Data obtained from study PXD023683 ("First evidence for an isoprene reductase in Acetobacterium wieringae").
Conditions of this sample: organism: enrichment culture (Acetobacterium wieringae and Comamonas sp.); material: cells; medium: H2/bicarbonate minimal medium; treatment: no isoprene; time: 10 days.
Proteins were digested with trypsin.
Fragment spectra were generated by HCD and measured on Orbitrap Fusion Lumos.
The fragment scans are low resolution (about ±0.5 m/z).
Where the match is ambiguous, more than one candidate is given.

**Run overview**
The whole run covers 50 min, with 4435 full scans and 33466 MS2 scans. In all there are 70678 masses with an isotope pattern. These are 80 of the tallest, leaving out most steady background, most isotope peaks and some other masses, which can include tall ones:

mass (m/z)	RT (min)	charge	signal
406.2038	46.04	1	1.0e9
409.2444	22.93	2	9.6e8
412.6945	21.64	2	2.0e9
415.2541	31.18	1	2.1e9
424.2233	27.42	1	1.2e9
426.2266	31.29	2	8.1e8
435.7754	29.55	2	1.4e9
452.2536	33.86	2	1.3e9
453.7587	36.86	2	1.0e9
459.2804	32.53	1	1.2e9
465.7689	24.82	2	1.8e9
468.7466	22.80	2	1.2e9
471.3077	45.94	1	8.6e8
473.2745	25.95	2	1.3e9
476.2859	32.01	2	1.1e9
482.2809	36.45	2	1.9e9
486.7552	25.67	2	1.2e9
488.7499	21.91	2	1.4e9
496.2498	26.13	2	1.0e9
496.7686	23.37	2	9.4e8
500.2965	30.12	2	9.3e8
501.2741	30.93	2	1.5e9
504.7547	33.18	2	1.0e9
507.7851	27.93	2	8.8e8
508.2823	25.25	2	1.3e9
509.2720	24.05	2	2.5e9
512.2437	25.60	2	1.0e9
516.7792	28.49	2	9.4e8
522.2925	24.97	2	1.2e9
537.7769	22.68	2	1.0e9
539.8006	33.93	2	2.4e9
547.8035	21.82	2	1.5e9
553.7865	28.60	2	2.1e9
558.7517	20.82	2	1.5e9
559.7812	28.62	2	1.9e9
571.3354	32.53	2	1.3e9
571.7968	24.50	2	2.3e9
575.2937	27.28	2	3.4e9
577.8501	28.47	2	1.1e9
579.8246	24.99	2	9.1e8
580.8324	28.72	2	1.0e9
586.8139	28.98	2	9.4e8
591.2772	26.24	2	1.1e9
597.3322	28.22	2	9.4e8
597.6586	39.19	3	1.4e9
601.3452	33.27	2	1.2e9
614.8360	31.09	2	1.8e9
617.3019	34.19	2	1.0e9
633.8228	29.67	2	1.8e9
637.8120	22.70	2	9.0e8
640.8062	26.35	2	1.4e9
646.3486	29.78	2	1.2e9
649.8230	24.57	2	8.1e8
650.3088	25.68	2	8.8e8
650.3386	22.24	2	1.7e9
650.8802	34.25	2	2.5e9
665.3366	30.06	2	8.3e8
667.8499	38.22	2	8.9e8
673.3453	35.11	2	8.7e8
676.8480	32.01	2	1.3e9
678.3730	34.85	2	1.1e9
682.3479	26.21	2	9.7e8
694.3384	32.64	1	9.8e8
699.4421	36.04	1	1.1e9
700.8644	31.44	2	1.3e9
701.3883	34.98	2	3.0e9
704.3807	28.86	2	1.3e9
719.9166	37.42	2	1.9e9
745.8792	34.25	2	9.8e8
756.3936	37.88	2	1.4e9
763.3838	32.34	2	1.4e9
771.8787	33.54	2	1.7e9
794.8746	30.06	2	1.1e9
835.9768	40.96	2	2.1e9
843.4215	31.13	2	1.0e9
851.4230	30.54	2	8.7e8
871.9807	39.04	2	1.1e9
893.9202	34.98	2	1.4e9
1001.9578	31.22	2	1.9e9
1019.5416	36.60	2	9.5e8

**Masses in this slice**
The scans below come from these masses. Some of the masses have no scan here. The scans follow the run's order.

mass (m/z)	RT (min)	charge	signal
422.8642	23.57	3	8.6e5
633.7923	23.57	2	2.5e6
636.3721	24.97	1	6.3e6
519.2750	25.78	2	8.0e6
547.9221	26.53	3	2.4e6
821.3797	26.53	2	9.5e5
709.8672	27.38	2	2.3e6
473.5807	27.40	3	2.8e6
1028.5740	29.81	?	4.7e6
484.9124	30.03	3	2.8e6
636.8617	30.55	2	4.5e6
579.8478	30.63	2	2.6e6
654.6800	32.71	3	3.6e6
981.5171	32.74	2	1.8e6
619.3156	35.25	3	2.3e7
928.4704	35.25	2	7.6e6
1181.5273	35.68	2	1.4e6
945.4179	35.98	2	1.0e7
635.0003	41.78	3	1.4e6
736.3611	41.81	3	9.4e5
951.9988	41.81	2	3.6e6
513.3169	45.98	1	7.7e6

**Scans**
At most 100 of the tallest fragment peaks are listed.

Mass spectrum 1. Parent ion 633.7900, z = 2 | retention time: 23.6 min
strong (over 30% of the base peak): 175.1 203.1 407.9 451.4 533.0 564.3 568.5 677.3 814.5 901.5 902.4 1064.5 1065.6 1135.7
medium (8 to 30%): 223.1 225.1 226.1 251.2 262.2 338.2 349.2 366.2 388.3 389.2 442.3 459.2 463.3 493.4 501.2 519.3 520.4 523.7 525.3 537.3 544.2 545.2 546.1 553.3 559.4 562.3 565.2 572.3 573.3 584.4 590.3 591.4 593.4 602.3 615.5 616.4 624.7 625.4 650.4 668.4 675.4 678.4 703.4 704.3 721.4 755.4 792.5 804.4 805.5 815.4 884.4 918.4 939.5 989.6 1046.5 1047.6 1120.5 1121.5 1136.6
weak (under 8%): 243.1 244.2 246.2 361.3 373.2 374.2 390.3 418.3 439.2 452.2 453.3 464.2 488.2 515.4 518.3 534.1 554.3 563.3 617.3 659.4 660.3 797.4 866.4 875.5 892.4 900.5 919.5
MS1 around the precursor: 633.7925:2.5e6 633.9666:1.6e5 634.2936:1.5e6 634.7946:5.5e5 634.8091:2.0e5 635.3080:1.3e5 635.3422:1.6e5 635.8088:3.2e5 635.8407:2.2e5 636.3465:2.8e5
Potential peptides:
1) MAYSHITNSDK, probability 99%
Interpreted peaks:
ion	m/z
y2	262.2
y3	349.2
y4	463.3
y5	564.3
y6	677.3
y7	814.5
y7^2	407.9
y8	901.5
y8^2	451.4
y9	1064.5
y9^2	533.0
y10	1135.7
y10^2	568.5
b2	203.1
b3	366.2
b4	453.3
b5	590.3
b6	703.4
b7	804.4
b8	918.4
b10	1120.5
y2-18	244.2
y6-18	659.4
y6-17	660.3
y7-17	797.4
y9-18	1046.5
y9-17	1047.6
b5-18	572.3
b8-18	900.5
a2	175.1
a3	338.2
p-18^2	624.7
y4 iso1	464.2
y5 iso1	565.2
b5-18 iso1	573.3
b5 iso1	591.4
y6 iso1	678.4
b6 iso1	704.3
y7 iso1	815.4
y8 iso1	902.4
b8 iso1	919.5
y9 iso1	1065.6
b10 iso1	1121.5
y10 iso1	1136.6

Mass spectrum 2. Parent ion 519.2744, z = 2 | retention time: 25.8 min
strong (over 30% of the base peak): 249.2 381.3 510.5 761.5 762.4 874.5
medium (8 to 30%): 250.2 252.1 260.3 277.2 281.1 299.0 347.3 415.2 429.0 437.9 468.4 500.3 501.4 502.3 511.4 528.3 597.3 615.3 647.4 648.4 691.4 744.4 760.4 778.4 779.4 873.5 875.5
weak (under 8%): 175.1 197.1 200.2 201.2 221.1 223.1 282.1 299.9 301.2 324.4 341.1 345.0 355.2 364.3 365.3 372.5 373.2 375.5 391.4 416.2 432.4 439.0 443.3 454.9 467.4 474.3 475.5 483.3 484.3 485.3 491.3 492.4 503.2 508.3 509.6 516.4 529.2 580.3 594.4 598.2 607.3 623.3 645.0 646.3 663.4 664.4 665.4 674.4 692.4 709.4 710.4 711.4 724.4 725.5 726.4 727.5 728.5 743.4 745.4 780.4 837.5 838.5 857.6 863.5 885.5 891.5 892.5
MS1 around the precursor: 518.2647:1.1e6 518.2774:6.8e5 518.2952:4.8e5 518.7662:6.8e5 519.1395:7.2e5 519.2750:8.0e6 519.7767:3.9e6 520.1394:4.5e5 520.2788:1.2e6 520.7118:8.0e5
Potential peptides:
1) YLNHYSIK, probability 99%
Interpreted peaks:
ion	m/z
y2	260.3
y3	347.3
y5	647.4
y6	761.5
y6^2	381.3
y7	874.5
y7^2	437.9
b2	277.2
b4	528.3
b5	691.4
b6	778.4
b7	891.5
y4-18	492.4
y6-18	743.4
y6-17	744.4
b3-18	373.2
b5-17	674.4
b6-18	760.4
b7-18	873.5
a2	249.2
a4	500.3
p-18^2	510.5
b4 iso1	529.2
y5 iso1	648.4
b5 iso1	692.4
y6-17 iso1	745.4
y6 iso1	762.4
y7 iso1	875.5

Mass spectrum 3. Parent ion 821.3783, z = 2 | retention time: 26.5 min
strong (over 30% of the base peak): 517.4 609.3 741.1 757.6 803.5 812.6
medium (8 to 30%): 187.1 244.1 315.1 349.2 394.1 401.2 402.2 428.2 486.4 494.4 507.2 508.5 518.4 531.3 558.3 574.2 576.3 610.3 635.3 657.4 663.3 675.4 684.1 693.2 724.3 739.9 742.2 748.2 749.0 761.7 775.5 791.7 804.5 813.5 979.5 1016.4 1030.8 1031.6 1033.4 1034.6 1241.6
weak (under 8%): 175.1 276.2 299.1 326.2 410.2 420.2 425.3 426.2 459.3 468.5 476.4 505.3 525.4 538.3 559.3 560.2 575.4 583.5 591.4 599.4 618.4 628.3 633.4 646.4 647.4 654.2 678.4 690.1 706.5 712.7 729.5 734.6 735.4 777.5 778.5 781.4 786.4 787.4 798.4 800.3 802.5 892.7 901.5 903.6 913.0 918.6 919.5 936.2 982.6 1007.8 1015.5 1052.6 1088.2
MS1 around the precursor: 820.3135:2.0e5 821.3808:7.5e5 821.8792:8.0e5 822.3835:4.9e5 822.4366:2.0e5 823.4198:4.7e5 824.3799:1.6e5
Potential peptides:
1) REDFDRVN(deam)GFEEK, probability 99%
Interpreted peaks:
ion	m/z
y2	276.2
y5	609.3
y6	724.3
y8	979.5
y10	1241.6
b3	401.2
b5	663.3
b7	918.6
b8	1033.4
b8^2	517.4
b4-17	531.3
b5-17	646.4
b7-17	901.5
b8-18	1015.5
b8-17	1016.4
a5	635.3
p-18^2	812.6
y5 iso1	610.3
b8 iso1	1034.6

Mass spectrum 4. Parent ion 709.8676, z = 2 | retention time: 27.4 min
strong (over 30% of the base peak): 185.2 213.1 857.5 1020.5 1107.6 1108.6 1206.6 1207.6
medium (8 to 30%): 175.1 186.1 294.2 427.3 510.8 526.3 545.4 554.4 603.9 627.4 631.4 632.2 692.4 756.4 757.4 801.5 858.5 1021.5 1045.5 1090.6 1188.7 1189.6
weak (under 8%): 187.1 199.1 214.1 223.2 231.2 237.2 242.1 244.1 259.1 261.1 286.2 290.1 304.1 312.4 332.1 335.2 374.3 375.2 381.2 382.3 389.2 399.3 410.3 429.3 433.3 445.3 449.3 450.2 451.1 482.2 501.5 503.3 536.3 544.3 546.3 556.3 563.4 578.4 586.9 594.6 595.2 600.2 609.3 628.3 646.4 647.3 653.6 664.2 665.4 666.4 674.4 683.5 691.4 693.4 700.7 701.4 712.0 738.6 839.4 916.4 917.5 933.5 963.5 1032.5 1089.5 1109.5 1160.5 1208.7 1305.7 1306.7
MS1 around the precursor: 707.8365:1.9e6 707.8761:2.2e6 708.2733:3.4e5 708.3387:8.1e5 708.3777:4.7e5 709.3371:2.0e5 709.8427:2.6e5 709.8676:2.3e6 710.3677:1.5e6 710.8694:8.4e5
Potential peptides:
1) IVVSYTETVHDR, probability 99%
Interpreted peaks:
ion	m/z
y1	175.1
y2	290.1
y3	427.3
y4	526.3
y5	627.4
y6	756.4
y7	857.5
y7^2	429.3
y8	1020.5
y8^2	510.8
y9	1107.6
y9^2	554.4
y10	1206.6
y10^2	603.9
y11	1305.7
b2	213.1
b3	312.4
b4	399.3
y3-17	410.3
y5-18	609.3
y7-18	839.4
y9-18	1089.5
y9-17	1090.6
y10-18	1188.7
b3-18	294.2
b4-18	381.2
b5-18	544.3
a2	185.2
y9-18^2 or b5-17	545.4
y5 iso1	628.3
y6 iso1	757.4
y7 iso1	858.5
y8 iso1	1021.5
y9 iso1	1108.6
y10 iso1	1207.6
y11 iso1	1306.7

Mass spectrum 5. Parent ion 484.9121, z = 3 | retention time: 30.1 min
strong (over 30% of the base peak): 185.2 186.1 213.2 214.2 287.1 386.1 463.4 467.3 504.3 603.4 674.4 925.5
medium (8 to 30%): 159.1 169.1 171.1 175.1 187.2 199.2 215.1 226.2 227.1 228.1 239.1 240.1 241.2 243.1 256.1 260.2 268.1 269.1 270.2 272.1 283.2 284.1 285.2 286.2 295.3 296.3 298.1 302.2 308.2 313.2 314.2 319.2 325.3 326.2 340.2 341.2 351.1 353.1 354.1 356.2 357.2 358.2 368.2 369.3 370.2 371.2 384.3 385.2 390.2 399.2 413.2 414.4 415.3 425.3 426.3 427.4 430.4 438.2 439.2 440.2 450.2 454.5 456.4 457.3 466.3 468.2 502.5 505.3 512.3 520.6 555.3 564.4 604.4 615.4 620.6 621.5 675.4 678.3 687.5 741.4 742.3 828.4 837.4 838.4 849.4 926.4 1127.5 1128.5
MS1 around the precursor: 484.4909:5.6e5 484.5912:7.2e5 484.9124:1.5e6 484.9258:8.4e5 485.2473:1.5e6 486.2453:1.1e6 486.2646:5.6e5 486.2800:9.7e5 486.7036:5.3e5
Potential peptides:
1) VLISDPSWENHR, probability 99%
Interpreted peaks:
ion	m/z
y1	175.1
y4	555.3
y5	741.4
y6	828.4
y7	925.5
y7^2	463.4
y9	1127.5
y9^2	564.4
b2	213.2
b4	413.2
b6^2	313.2
b3-18	308.2
a2	185.2
imm(W)	159.1
y5 iso1	742.3
y7 iso1	926.4
y9 iso1	1128.5

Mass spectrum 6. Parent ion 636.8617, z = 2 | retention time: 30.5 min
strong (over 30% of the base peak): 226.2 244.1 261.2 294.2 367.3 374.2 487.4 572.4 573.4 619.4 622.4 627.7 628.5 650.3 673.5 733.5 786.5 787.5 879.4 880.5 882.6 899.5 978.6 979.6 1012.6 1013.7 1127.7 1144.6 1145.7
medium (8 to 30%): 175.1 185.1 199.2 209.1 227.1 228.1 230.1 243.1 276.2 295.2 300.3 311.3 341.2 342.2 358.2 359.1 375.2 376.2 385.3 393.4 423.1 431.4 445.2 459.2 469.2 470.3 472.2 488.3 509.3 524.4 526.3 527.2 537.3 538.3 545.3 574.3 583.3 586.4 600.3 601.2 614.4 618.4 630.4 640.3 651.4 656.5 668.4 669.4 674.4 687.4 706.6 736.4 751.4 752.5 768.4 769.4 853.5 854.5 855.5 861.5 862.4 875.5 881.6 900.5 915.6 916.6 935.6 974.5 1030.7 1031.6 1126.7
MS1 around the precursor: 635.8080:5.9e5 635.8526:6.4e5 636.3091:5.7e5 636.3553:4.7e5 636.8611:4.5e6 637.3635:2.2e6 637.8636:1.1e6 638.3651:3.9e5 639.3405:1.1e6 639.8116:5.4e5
Potential peptides:
1) KNDEISVLINK, probability 99%
Interpreted peaks:
ion	m/z
y2	261.2
y3	374.2
y4	487.4
y5	586.4
y6	673.5
y7	786.5
y8	915.6
y9	1030.7
y10	1144.6
b2	243.1
b3	358.2
b5	600.3
b6	687.4
b8	899.5
b9	1012.6
b10	1126.7
y6-17	656.5
b2-17	226.2
b3-17	341.2
b4-18	469.2
b5-17	583.3
b6-18	669.4
b7-18	768.4
a4	459.2
y4-17 or b4-17	470.3
p-18^2	627.7
y4 iso1	488.3
y6 iso1	674.4
y7 iso1	787.5
b8 iso1	900.5
y8 iso1	916.6
y9 iso1	1031.6
y10 iso1	1145.7

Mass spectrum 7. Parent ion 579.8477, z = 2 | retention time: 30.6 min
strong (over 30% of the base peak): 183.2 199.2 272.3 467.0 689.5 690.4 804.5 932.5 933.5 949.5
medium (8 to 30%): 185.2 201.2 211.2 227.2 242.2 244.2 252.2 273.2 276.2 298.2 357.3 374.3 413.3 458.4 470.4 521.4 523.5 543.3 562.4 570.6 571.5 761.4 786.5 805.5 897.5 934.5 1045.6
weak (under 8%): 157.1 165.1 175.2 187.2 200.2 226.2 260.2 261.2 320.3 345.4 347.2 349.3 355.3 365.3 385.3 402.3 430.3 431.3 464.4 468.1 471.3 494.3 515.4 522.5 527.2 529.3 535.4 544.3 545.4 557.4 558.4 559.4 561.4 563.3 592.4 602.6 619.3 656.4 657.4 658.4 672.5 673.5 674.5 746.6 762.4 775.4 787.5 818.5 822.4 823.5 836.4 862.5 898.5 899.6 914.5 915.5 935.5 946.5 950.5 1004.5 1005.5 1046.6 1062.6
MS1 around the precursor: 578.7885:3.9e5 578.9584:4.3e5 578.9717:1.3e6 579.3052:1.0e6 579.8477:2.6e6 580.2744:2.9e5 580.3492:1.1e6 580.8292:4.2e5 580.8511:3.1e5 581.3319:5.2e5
Potential peptides:
1) ILKDPAFNLK, probability 99%
Interpreted peaks:
ion	m/z
y2	260.2
y3	374.3
y4	521.4
y5	592.4
y6	689.5
y7	804.5
y8	932.5
y8^2	467.0
y9	1045.6
y9^2	523.5
b2	227.2
b3	355.3
b4	470.4
b8	899.6
y2-18	242.2
y3-17	357.3
y7-18	786.5
y8-18	914.5
y8-17	915.5
a2	199.2
b4 iso1	471.3
y6 iso1	690.4
y7 iso1	805.5
y8 iso1	933.5
y9 iso1	1046.6

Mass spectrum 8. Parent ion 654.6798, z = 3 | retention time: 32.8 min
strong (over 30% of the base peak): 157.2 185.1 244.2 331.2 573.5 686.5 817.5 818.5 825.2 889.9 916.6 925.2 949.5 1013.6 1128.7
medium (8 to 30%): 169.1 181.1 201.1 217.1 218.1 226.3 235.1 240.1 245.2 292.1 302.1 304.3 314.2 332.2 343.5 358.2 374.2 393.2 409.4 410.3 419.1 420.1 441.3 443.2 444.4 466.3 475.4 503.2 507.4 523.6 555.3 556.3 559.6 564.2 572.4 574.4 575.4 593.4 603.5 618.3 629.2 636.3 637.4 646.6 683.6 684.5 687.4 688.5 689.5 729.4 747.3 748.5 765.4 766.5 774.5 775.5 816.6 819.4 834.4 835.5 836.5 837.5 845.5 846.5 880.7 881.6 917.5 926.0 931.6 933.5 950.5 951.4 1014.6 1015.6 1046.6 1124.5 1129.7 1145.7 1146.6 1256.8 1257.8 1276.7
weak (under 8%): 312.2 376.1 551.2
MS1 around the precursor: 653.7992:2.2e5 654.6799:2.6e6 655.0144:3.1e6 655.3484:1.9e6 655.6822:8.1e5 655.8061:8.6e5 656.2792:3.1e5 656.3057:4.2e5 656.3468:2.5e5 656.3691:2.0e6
Potential peptides:
1) IAETYQKDPVMIEISPK, probability 99%
Interpreted peaks:
ion	m/z
y2	244.2
y3	331.2
y4	444.4
y6	686.5
y7	817.5
y8	916.6
y9	1013.6
y9^2	507.4
y10	1128.7
y11	1256.8
y11^2	629.2
y13^2	774.5
y14^2	825.2
y15^2	889.9
y16^2	925.2
b2	185.1
b3	314.2
b7	834.4
b8	949.5
b8^2	475.4
b9	1046.6
b10	1145.7
b11	1276.7
a2	157.2
y5 or b10^2	573.5
y6 iso1	687.4
y7 iso1	818.5
y8 iso1	917.5
b8 iso1	950.5
y9 iso1	1014.6
y10 iso1	1129.7
b10 iso1	1146.6
y11 iso1	1257.8

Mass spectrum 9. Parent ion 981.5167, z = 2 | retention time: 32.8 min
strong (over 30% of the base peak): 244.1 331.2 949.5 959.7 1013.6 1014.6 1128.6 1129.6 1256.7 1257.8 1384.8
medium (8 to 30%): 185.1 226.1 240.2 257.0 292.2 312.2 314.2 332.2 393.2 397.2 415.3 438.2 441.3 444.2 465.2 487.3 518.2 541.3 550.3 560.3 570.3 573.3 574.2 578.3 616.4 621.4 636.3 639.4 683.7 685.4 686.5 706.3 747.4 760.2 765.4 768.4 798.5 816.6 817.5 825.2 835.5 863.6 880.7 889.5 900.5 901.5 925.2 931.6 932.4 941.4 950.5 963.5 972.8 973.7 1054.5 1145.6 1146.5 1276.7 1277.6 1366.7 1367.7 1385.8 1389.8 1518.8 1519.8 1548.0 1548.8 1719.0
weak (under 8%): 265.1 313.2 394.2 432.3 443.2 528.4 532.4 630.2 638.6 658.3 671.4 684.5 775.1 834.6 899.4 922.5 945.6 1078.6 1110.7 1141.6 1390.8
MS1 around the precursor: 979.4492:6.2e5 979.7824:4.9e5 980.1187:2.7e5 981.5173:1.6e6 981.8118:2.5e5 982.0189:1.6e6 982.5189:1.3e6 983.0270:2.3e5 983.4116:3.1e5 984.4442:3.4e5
The same neutral mass as scan 8, in a different charge state and at about the same time. The peaks in common include that scan's y4, y6, y9, y10, y11, y14^2, y15^2 and y16^2.
Potential peptides:
1) IAETYQKDPVMIEISPK, probability 99%
Interpreted peaks:
ion	m/z
y2	244.1
y3	331.2
y4	444.2
y5	573.3
y6	686.5
y9	1013.6
y10	1128.6
y11	1256.7
y12	1384.8
y13	1548.0
y14^2	825.2
y15^2	889.5
y16^2	925.2
b2	185.1
b3	314.2
b4	415.3
b5	578.3
b6	706.3
b7	834.6
b8	949.5
b10	1145.6
b11	1276.7
b12	1389.8
b13	1518.8
b15	1719.0
y10-18	1110.7
y12-18	1366.7
b4-18	397.2
b5-18	560.3
b8-17	932.4
a5	550.3
y7 or b7-17	817.5
p-18^2	972.8
y5 iso1	574.2
b8 iso1	950.5
y9 iso1	1014.6
y10 iso1	1129.6
b10 iso1	1146.5
y11 iso1	1257.8
b11 iso1	1277.6
y12 iso1	1385.8
b12 iso1	1390.8
b13 iso1	1519.8
y13 iso1	1548.8

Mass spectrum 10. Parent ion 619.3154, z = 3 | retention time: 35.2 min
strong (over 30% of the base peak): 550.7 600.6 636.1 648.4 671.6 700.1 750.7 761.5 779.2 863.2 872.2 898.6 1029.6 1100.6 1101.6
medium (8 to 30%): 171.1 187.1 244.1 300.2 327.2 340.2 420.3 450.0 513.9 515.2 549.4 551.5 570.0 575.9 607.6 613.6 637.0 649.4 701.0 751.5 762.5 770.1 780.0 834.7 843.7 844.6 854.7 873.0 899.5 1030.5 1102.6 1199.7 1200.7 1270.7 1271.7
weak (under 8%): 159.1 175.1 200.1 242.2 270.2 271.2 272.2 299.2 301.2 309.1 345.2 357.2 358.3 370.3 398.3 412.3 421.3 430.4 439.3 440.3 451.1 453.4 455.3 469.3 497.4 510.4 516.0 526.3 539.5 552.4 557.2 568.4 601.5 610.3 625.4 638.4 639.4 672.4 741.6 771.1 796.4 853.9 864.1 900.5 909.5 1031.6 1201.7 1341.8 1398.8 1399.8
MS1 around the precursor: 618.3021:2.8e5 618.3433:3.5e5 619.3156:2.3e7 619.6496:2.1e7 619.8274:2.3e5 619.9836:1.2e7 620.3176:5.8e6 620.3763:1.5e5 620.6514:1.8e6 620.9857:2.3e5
Potential peptides:
1) LGEGTGAAVAMHLVESSAR, probability 99%
Interpreted peaks:
ion	m/z
y1	175.1
y4	420.3
y5	549.4
y6	648.4
y7	761.5
y8	898.6
y8^2	450.0
y9	1029.6
y10	1100.6
y10^2	550.7
y11	1199.7
y11^2	600.6
y12	1270.7
y12^2	636.1
y13	1341.8
y13^2	671.6
y14	1398.8
y14^2	700.1
y15^2	750.7
y16^2	779.2
y17^2	843.7
y18^2	872.2
b2	171.1
b3	300.2
b4	357.2
y16-18^2	770.1
y17-18^2	834.7
b4-17	340.2
b5-18	440.3
b7-18	568.4
b8-18	639.4
y9^2 or b6	515.2
p-18^3	613.6
y4 iso1	421.3
y6 iso1	649.4
y8 iso1	899.5
y9 iso1	1030.5
y10 iso1	1101.6
y11 iso1	1200.7
y12 iso1	1271.7
y14 iso1	1399.8

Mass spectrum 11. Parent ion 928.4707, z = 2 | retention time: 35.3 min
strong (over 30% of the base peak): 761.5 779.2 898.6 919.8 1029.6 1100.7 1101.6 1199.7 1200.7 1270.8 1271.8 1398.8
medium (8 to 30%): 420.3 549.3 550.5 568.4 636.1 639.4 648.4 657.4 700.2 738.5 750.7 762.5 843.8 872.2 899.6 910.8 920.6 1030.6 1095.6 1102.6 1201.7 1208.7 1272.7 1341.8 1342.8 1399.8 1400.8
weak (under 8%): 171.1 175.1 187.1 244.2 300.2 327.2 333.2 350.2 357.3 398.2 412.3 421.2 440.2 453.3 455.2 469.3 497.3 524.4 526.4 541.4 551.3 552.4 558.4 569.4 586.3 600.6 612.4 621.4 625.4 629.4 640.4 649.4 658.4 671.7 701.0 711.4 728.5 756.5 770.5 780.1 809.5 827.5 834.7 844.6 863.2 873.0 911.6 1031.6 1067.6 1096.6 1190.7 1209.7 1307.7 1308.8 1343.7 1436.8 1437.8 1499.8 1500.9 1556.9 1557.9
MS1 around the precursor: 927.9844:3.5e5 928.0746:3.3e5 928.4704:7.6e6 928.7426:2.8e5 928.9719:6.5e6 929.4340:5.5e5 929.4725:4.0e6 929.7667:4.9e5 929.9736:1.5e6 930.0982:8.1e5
The same neutral mass as scan 10, in a different charge state and at about the same time. Shared peaks include that scan's y12^2, y13, y14, y14^2, y15^2, y16^2, y17^2 and y18^2.
Potential peptides:
1) LGEGTGAAVAMHLVESSAR, probability 99%
Interpreted peaks:
ion	m/z
y1	175.1
y3	333.2
y4	420.3
y5	549.3
y6	648.4
y7	761.5
y8	898.6
y9	1029.6
y10	1100.7
y11	1199.7
y12	1270.8
y12^2	636.1
y13	1341.8
y14	1398.8
y14^2	700.2
y15	1499.8
y15^2	750.7
y16	1556.9
y16^2	779.2
y17^2	843.8
y18^2	872.2
b2	171.1
b3	300.2
b4	357.3
b7	586.3
b8	657.4
b9	756.5
b10	827.5
b12	1095.6
b13	1208.7
b14	1307.7
b15	1436.8
b5-18	440.2
b6-18	497.3
b7-18	568.4
b8-18	639.4
b9-18	738.5
b10-18	809.5
b13-18	1190.7
a7	558.4
a8	629.4
a9	728.5
a12	1067.6
p-18^2	919.8
y4 iso1	421.2
y6 iso1	649.4
b8 iso1	658.4
y7 iso1	762.5
y8 iso1	899.6
y9 iso1	1030.6
b12 iso1	1096.6
y10 iso1	1101.6
y11 iso1	1200.7
b13 iso1	1209.7
y12 iso1	1271.8
b14 iso1	1308.8
y13 iso1	1342.8
y14 iso1	1399.8
b15 iso1	1437.8
y15 iso1	1500.9
y16 iso1	1557.9

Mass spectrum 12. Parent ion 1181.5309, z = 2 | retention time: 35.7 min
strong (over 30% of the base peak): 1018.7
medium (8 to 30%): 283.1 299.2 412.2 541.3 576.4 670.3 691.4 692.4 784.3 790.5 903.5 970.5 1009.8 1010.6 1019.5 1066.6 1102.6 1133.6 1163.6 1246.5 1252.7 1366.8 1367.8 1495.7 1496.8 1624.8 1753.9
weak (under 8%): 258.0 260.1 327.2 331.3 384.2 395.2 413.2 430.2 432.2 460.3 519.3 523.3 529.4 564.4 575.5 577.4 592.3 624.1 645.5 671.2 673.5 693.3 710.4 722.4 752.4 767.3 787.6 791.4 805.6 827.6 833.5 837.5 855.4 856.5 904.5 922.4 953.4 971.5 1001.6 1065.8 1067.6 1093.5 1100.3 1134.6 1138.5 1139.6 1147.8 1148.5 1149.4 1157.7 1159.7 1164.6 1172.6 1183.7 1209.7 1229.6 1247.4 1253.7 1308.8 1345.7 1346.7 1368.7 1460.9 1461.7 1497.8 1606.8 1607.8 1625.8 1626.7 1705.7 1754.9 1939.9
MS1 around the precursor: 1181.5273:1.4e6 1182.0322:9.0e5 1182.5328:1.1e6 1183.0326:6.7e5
Potential peptides:
1) YYPGQEEENADYLVDGGMAIK, probability 99%
Interpreted peaks:
ion	m/z
y2	260.1
y3	331.3
y5	519.3
y6	576.4
y7	691.4
y8	790.5
y9	903.5
y10	1066.6
y12	1252.7
y13	1366.8
y14	1495.7
y15	1624.8
y16	1753.9
y19^2	1018.7
b2	327.2
y11-18	1163.6
y15-18	1606.8
y15-17	1607.8
b5-17	592.3
b9-17	1093.5
a2	299.2
a6	710.4
p-18^2	1172.6
y6 iso1	577.4
y7 iso1	692.4
y8 iso1	791.4
y9 iso1	904.5
y10 iso1	1067.6
y12 iso1	1253.7
y13 iso1	1367.8
y14 iso1	1496.8
y15 iso1	1625.8
y16 iso1	1754.9

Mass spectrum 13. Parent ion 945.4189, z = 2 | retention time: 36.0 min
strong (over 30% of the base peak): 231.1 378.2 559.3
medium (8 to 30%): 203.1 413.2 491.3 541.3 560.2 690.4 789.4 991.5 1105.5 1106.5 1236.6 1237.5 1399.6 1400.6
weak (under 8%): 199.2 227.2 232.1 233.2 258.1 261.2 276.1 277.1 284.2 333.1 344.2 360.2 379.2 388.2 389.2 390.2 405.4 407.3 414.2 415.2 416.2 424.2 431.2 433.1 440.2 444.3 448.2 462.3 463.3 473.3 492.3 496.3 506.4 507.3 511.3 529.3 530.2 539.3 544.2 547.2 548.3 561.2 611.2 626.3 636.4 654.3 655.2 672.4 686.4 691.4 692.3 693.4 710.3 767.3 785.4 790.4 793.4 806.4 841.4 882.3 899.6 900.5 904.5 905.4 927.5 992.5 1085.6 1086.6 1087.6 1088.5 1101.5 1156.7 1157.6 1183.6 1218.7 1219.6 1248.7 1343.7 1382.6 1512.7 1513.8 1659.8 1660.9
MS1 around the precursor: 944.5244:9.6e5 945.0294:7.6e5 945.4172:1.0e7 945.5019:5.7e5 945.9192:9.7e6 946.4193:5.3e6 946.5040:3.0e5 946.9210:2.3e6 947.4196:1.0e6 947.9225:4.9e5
Potential peptides:
1) TEFLYMNSDVMPGEEK, probability 99%
Interpreted peaks:
ion	m/z
y2	276.1
y3	405.4
y4	462.3
y5	559.3
y6	690.4
y7	789.4
y8	904.5
y9	991.5
y9^2	496.3
y10	1105.5
y11	1236.6
y12	1399.6
y13	1512.7
y14	1659.8
b2	231.1
b3	378.2
b4	491.3
b5	654.3
b6	785.4
b7	899.6
b9	1101.5
y2-18	258.1
y3-17	388.2
y5-18	541.3
y6-18	672.4
y10-17	1088.5
y12-17	1382.6
b3-18	360.2
b4-18	473.3
b5-18	636.4
b6-18	767.3
b7-17	882.3
a2	203.1
a5	626.3
b3 iso1	379.2
b4 iso1	492.3
y5 iso1	560.2
b5 iso1	655.2
y6 iso1	691.4
y7 iso1	790.4
b7 iso1	900.5
y8 iso1	905.4
y9 iso1	992.5
y10 iso1	1106.5
y11 iso1	1237.5
y12 iso1	1400.6
y13 iso1	1513.8
y14 iso1	1660.9

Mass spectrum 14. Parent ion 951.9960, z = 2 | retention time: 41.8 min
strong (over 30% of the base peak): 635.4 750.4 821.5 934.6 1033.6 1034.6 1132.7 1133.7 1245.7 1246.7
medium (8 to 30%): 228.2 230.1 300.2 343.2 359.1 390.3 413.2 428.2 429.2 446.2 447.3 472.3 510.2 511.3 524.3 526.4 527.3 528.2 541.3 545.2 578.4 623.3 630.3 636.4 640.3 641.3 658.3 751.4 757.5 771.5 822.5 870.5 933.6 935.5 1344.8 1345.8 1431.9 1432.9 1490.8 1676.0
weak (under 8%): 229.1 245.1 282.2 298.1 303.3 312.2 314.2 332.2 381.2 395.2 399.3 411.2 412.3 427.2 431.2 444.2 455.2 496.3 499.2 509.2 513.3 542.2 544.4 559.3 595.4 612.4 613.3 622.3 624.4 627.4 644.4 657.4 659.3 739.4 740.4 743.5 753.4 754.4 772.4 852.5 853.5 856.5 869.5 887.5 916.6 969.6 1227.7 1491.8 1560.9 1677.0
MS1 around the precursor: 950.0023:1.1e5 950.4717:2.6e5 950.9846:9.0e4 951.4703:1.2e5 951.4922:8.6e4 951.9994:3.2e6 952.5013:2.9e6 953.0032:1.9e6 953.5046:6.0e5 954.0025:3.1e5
Potential peptides:
1) INDESVIVVLADGMGSGVK, probability 99%
Interpreted peaks:
ion	m/z
y3	303.3
y4	390.3
y5	447.3
y6	578.4
y7	635.4
y8	750.4
y9	821.5
y9^2	411.2
y10	934.6
y11	1033.6
y12	1132.7
y13	1245.7
y13^2	623.3
y14	1344.8
y15	1431.9
y16	1560.9
y17	1676.0
b2	228.2
b3	343.2
b4	472.3
b5	559.3
b6	658.3
b7	771.5
b8	870.5
b9	969.6
y10-18	916.6
y13-18	1227.7
b4-17	455.2
b5-18	541.3
b6-18	640.3
b7-18	753.4
b7-17	754.4
b8-18	852.5
b8-17	853.5
a4	444.2
a6	630.3
a7	743.5
y7 iso1	636.4
b6 iso1	659.3
y8 iso1	751.4
b7 iso1	772.4
y9 iso1	822.5
y10 iso1	935.5
y11 iso1	1034.6
y12 iso1	1133.7
y13 iso1	1246.7
y14 iso1	1345.8
y15 iso1	1432.9
y17 iso1	1677.0

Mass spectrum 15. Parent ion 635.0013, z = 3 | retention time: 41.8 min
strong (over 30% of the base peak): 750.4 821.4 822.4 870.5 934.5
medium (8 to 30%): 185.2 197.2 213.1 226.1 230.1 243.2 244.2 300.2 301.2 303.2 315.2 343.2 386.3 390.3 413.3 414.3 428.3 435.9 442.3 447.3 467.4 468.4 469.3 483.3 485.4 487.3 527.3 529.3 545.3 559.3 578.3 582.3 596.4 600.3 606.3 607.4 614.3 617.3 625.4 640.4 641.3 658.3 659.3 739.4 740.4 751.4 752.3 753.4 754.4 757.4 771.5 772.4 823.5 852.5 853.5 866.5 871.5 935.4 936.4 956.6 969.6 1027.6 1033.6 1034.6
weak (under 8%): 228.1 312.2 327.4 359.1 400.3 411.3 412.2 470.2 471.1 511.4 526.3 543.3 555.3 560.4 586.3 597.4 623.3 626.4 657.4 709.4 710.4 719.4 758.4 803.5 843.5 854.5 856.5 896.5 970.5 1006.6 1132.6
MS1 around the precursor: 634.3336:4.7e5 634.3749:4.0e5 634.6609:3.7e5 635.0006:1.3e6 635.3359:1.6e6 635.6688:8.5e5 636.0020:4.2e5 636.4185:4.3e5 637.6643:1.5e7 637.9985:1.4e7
The same neutral mass as scan 14, at another charge and at about the same time. Recurring here: scan 14's y5, y6, y8, y9, y9^2, y10, y11 and y12.
Potential peptides:
1) INDESVIVVLADGMGSGVK, probability 99%
Interpreted peaks:
ion	m/z
y3	303.2
y4	390.3
y5	447.3
y6	578.3
y8	750.4
y9	821.4
y9^2	411.3
y10	934.5
y11	1033.6
y12	1132.6
b3	343.2
b5	559.3
b6	658.3
b7	771.5
b8	870.5
b9	969.6
b9^2	485.4
b15^2	757.4
y7-18	617.3
b6-17	641.3
b7-17	754.4
b8-18	852.5
b8-17	853.5
b6 iso1	659.3
y8 iso1	751.4
b7 iso1	772.4
y9 iso1	822.4
b8-17 iso1	854.5
b8 iso1	871.5
y10 iso1	935.4
b9 iso1	970.5
y11 iso1	1034.6

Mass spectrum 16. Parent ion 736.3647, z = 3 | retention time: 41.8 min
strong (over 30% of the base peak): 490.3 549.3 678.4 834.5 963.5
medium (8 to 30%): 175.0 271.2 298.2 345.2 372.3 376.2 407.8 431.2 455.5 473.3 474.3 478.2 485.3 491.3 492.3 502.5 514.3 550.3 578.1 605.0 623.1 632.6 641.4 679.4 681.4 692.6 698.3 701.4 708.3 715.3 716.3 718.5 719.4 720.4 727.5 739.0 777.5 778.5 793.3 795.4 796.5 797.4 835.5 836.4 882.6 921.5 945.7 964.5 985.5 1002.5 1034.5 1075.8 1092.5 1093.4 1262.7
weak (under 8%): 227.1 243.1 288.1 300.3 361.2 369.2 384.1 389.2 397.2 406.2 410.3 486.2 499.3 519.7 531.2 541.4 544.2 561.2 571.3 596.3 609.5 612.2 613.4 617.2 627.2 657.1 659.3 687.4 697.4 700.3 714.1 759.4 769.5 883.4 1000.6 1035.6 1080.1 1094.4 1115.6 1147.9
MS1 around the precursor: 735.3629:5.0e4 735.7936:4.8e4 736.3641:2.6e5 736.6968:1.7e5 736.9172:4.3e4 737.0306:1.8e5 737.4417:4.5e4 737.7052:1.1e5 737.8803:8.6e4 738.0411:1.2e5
Potential peptides:
1) ANSSNQIVMGLEEGVEGFGLR, probability 99%
Interpreted peaks:
ion	m/z
y1	175.0
y2	288.1
y3	345.2
y4	492.3
y5	549.3
y6	678.4
y7	777.5
y7^2	389.2
y8	834.5
y9	963.5
y10	1092.5
y12	1262.7
b7	715.3
b10	1002.5
b11	1115.6
y2-17	271.2
y7-18	759.4
b7-17	698.3
b8-17	797.4
b5 or y4-18	474.3
b12^2 or y12-18^2	623.1
y5 iso1	550.3
y6 iso1	679.4
b7 iso1	716.3
y7 iso1	778.5
y8 iso1	835.5
y9 iso1	964.5
y10 iso1	1093.4

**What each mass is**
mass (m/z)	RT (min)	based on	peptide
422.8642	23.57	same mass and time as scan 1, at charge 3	MAYSHITNSDK
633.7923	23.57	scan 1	MAYSHITNSDK
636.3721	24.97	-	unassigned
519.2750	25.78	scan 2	YLNHYSIK
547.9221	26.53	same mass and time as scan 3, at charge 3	REDFDRVN(deam)GFEEK
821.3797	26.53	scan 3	REDFDRVN(deam)GFEEK
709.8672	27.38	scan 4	IVVSYTETVHDR
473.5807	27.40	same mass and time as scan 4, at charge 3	IVVSYTETVHDR
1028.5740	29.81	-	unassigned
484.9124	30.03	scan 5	VLISDPSWENHR
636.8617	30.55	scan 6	KNDEISVLINK
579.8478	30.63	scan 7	ILKDPAFNLK
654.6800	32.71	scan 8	IAETYQKDPVMIEISPK
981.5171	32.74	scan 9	IAETYQKDPVMIEISPK
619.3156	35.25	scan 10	LGEGTGAAVAMHLVESSAR
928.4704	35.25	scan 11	LGEGTGAAVAMHLVESSAR
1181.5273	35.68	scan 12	YYPGQEEENADYLVDGGMAIK
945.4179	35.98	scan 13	TEFLYMNSDVMPGEEK
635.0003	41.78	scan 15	INDESVIVVLADGMGSGVK
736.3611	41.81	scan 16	ANSSNQIVMGLEEGVEGFGLR
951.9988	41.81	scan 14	INDESVIVVLADGMGSGVK
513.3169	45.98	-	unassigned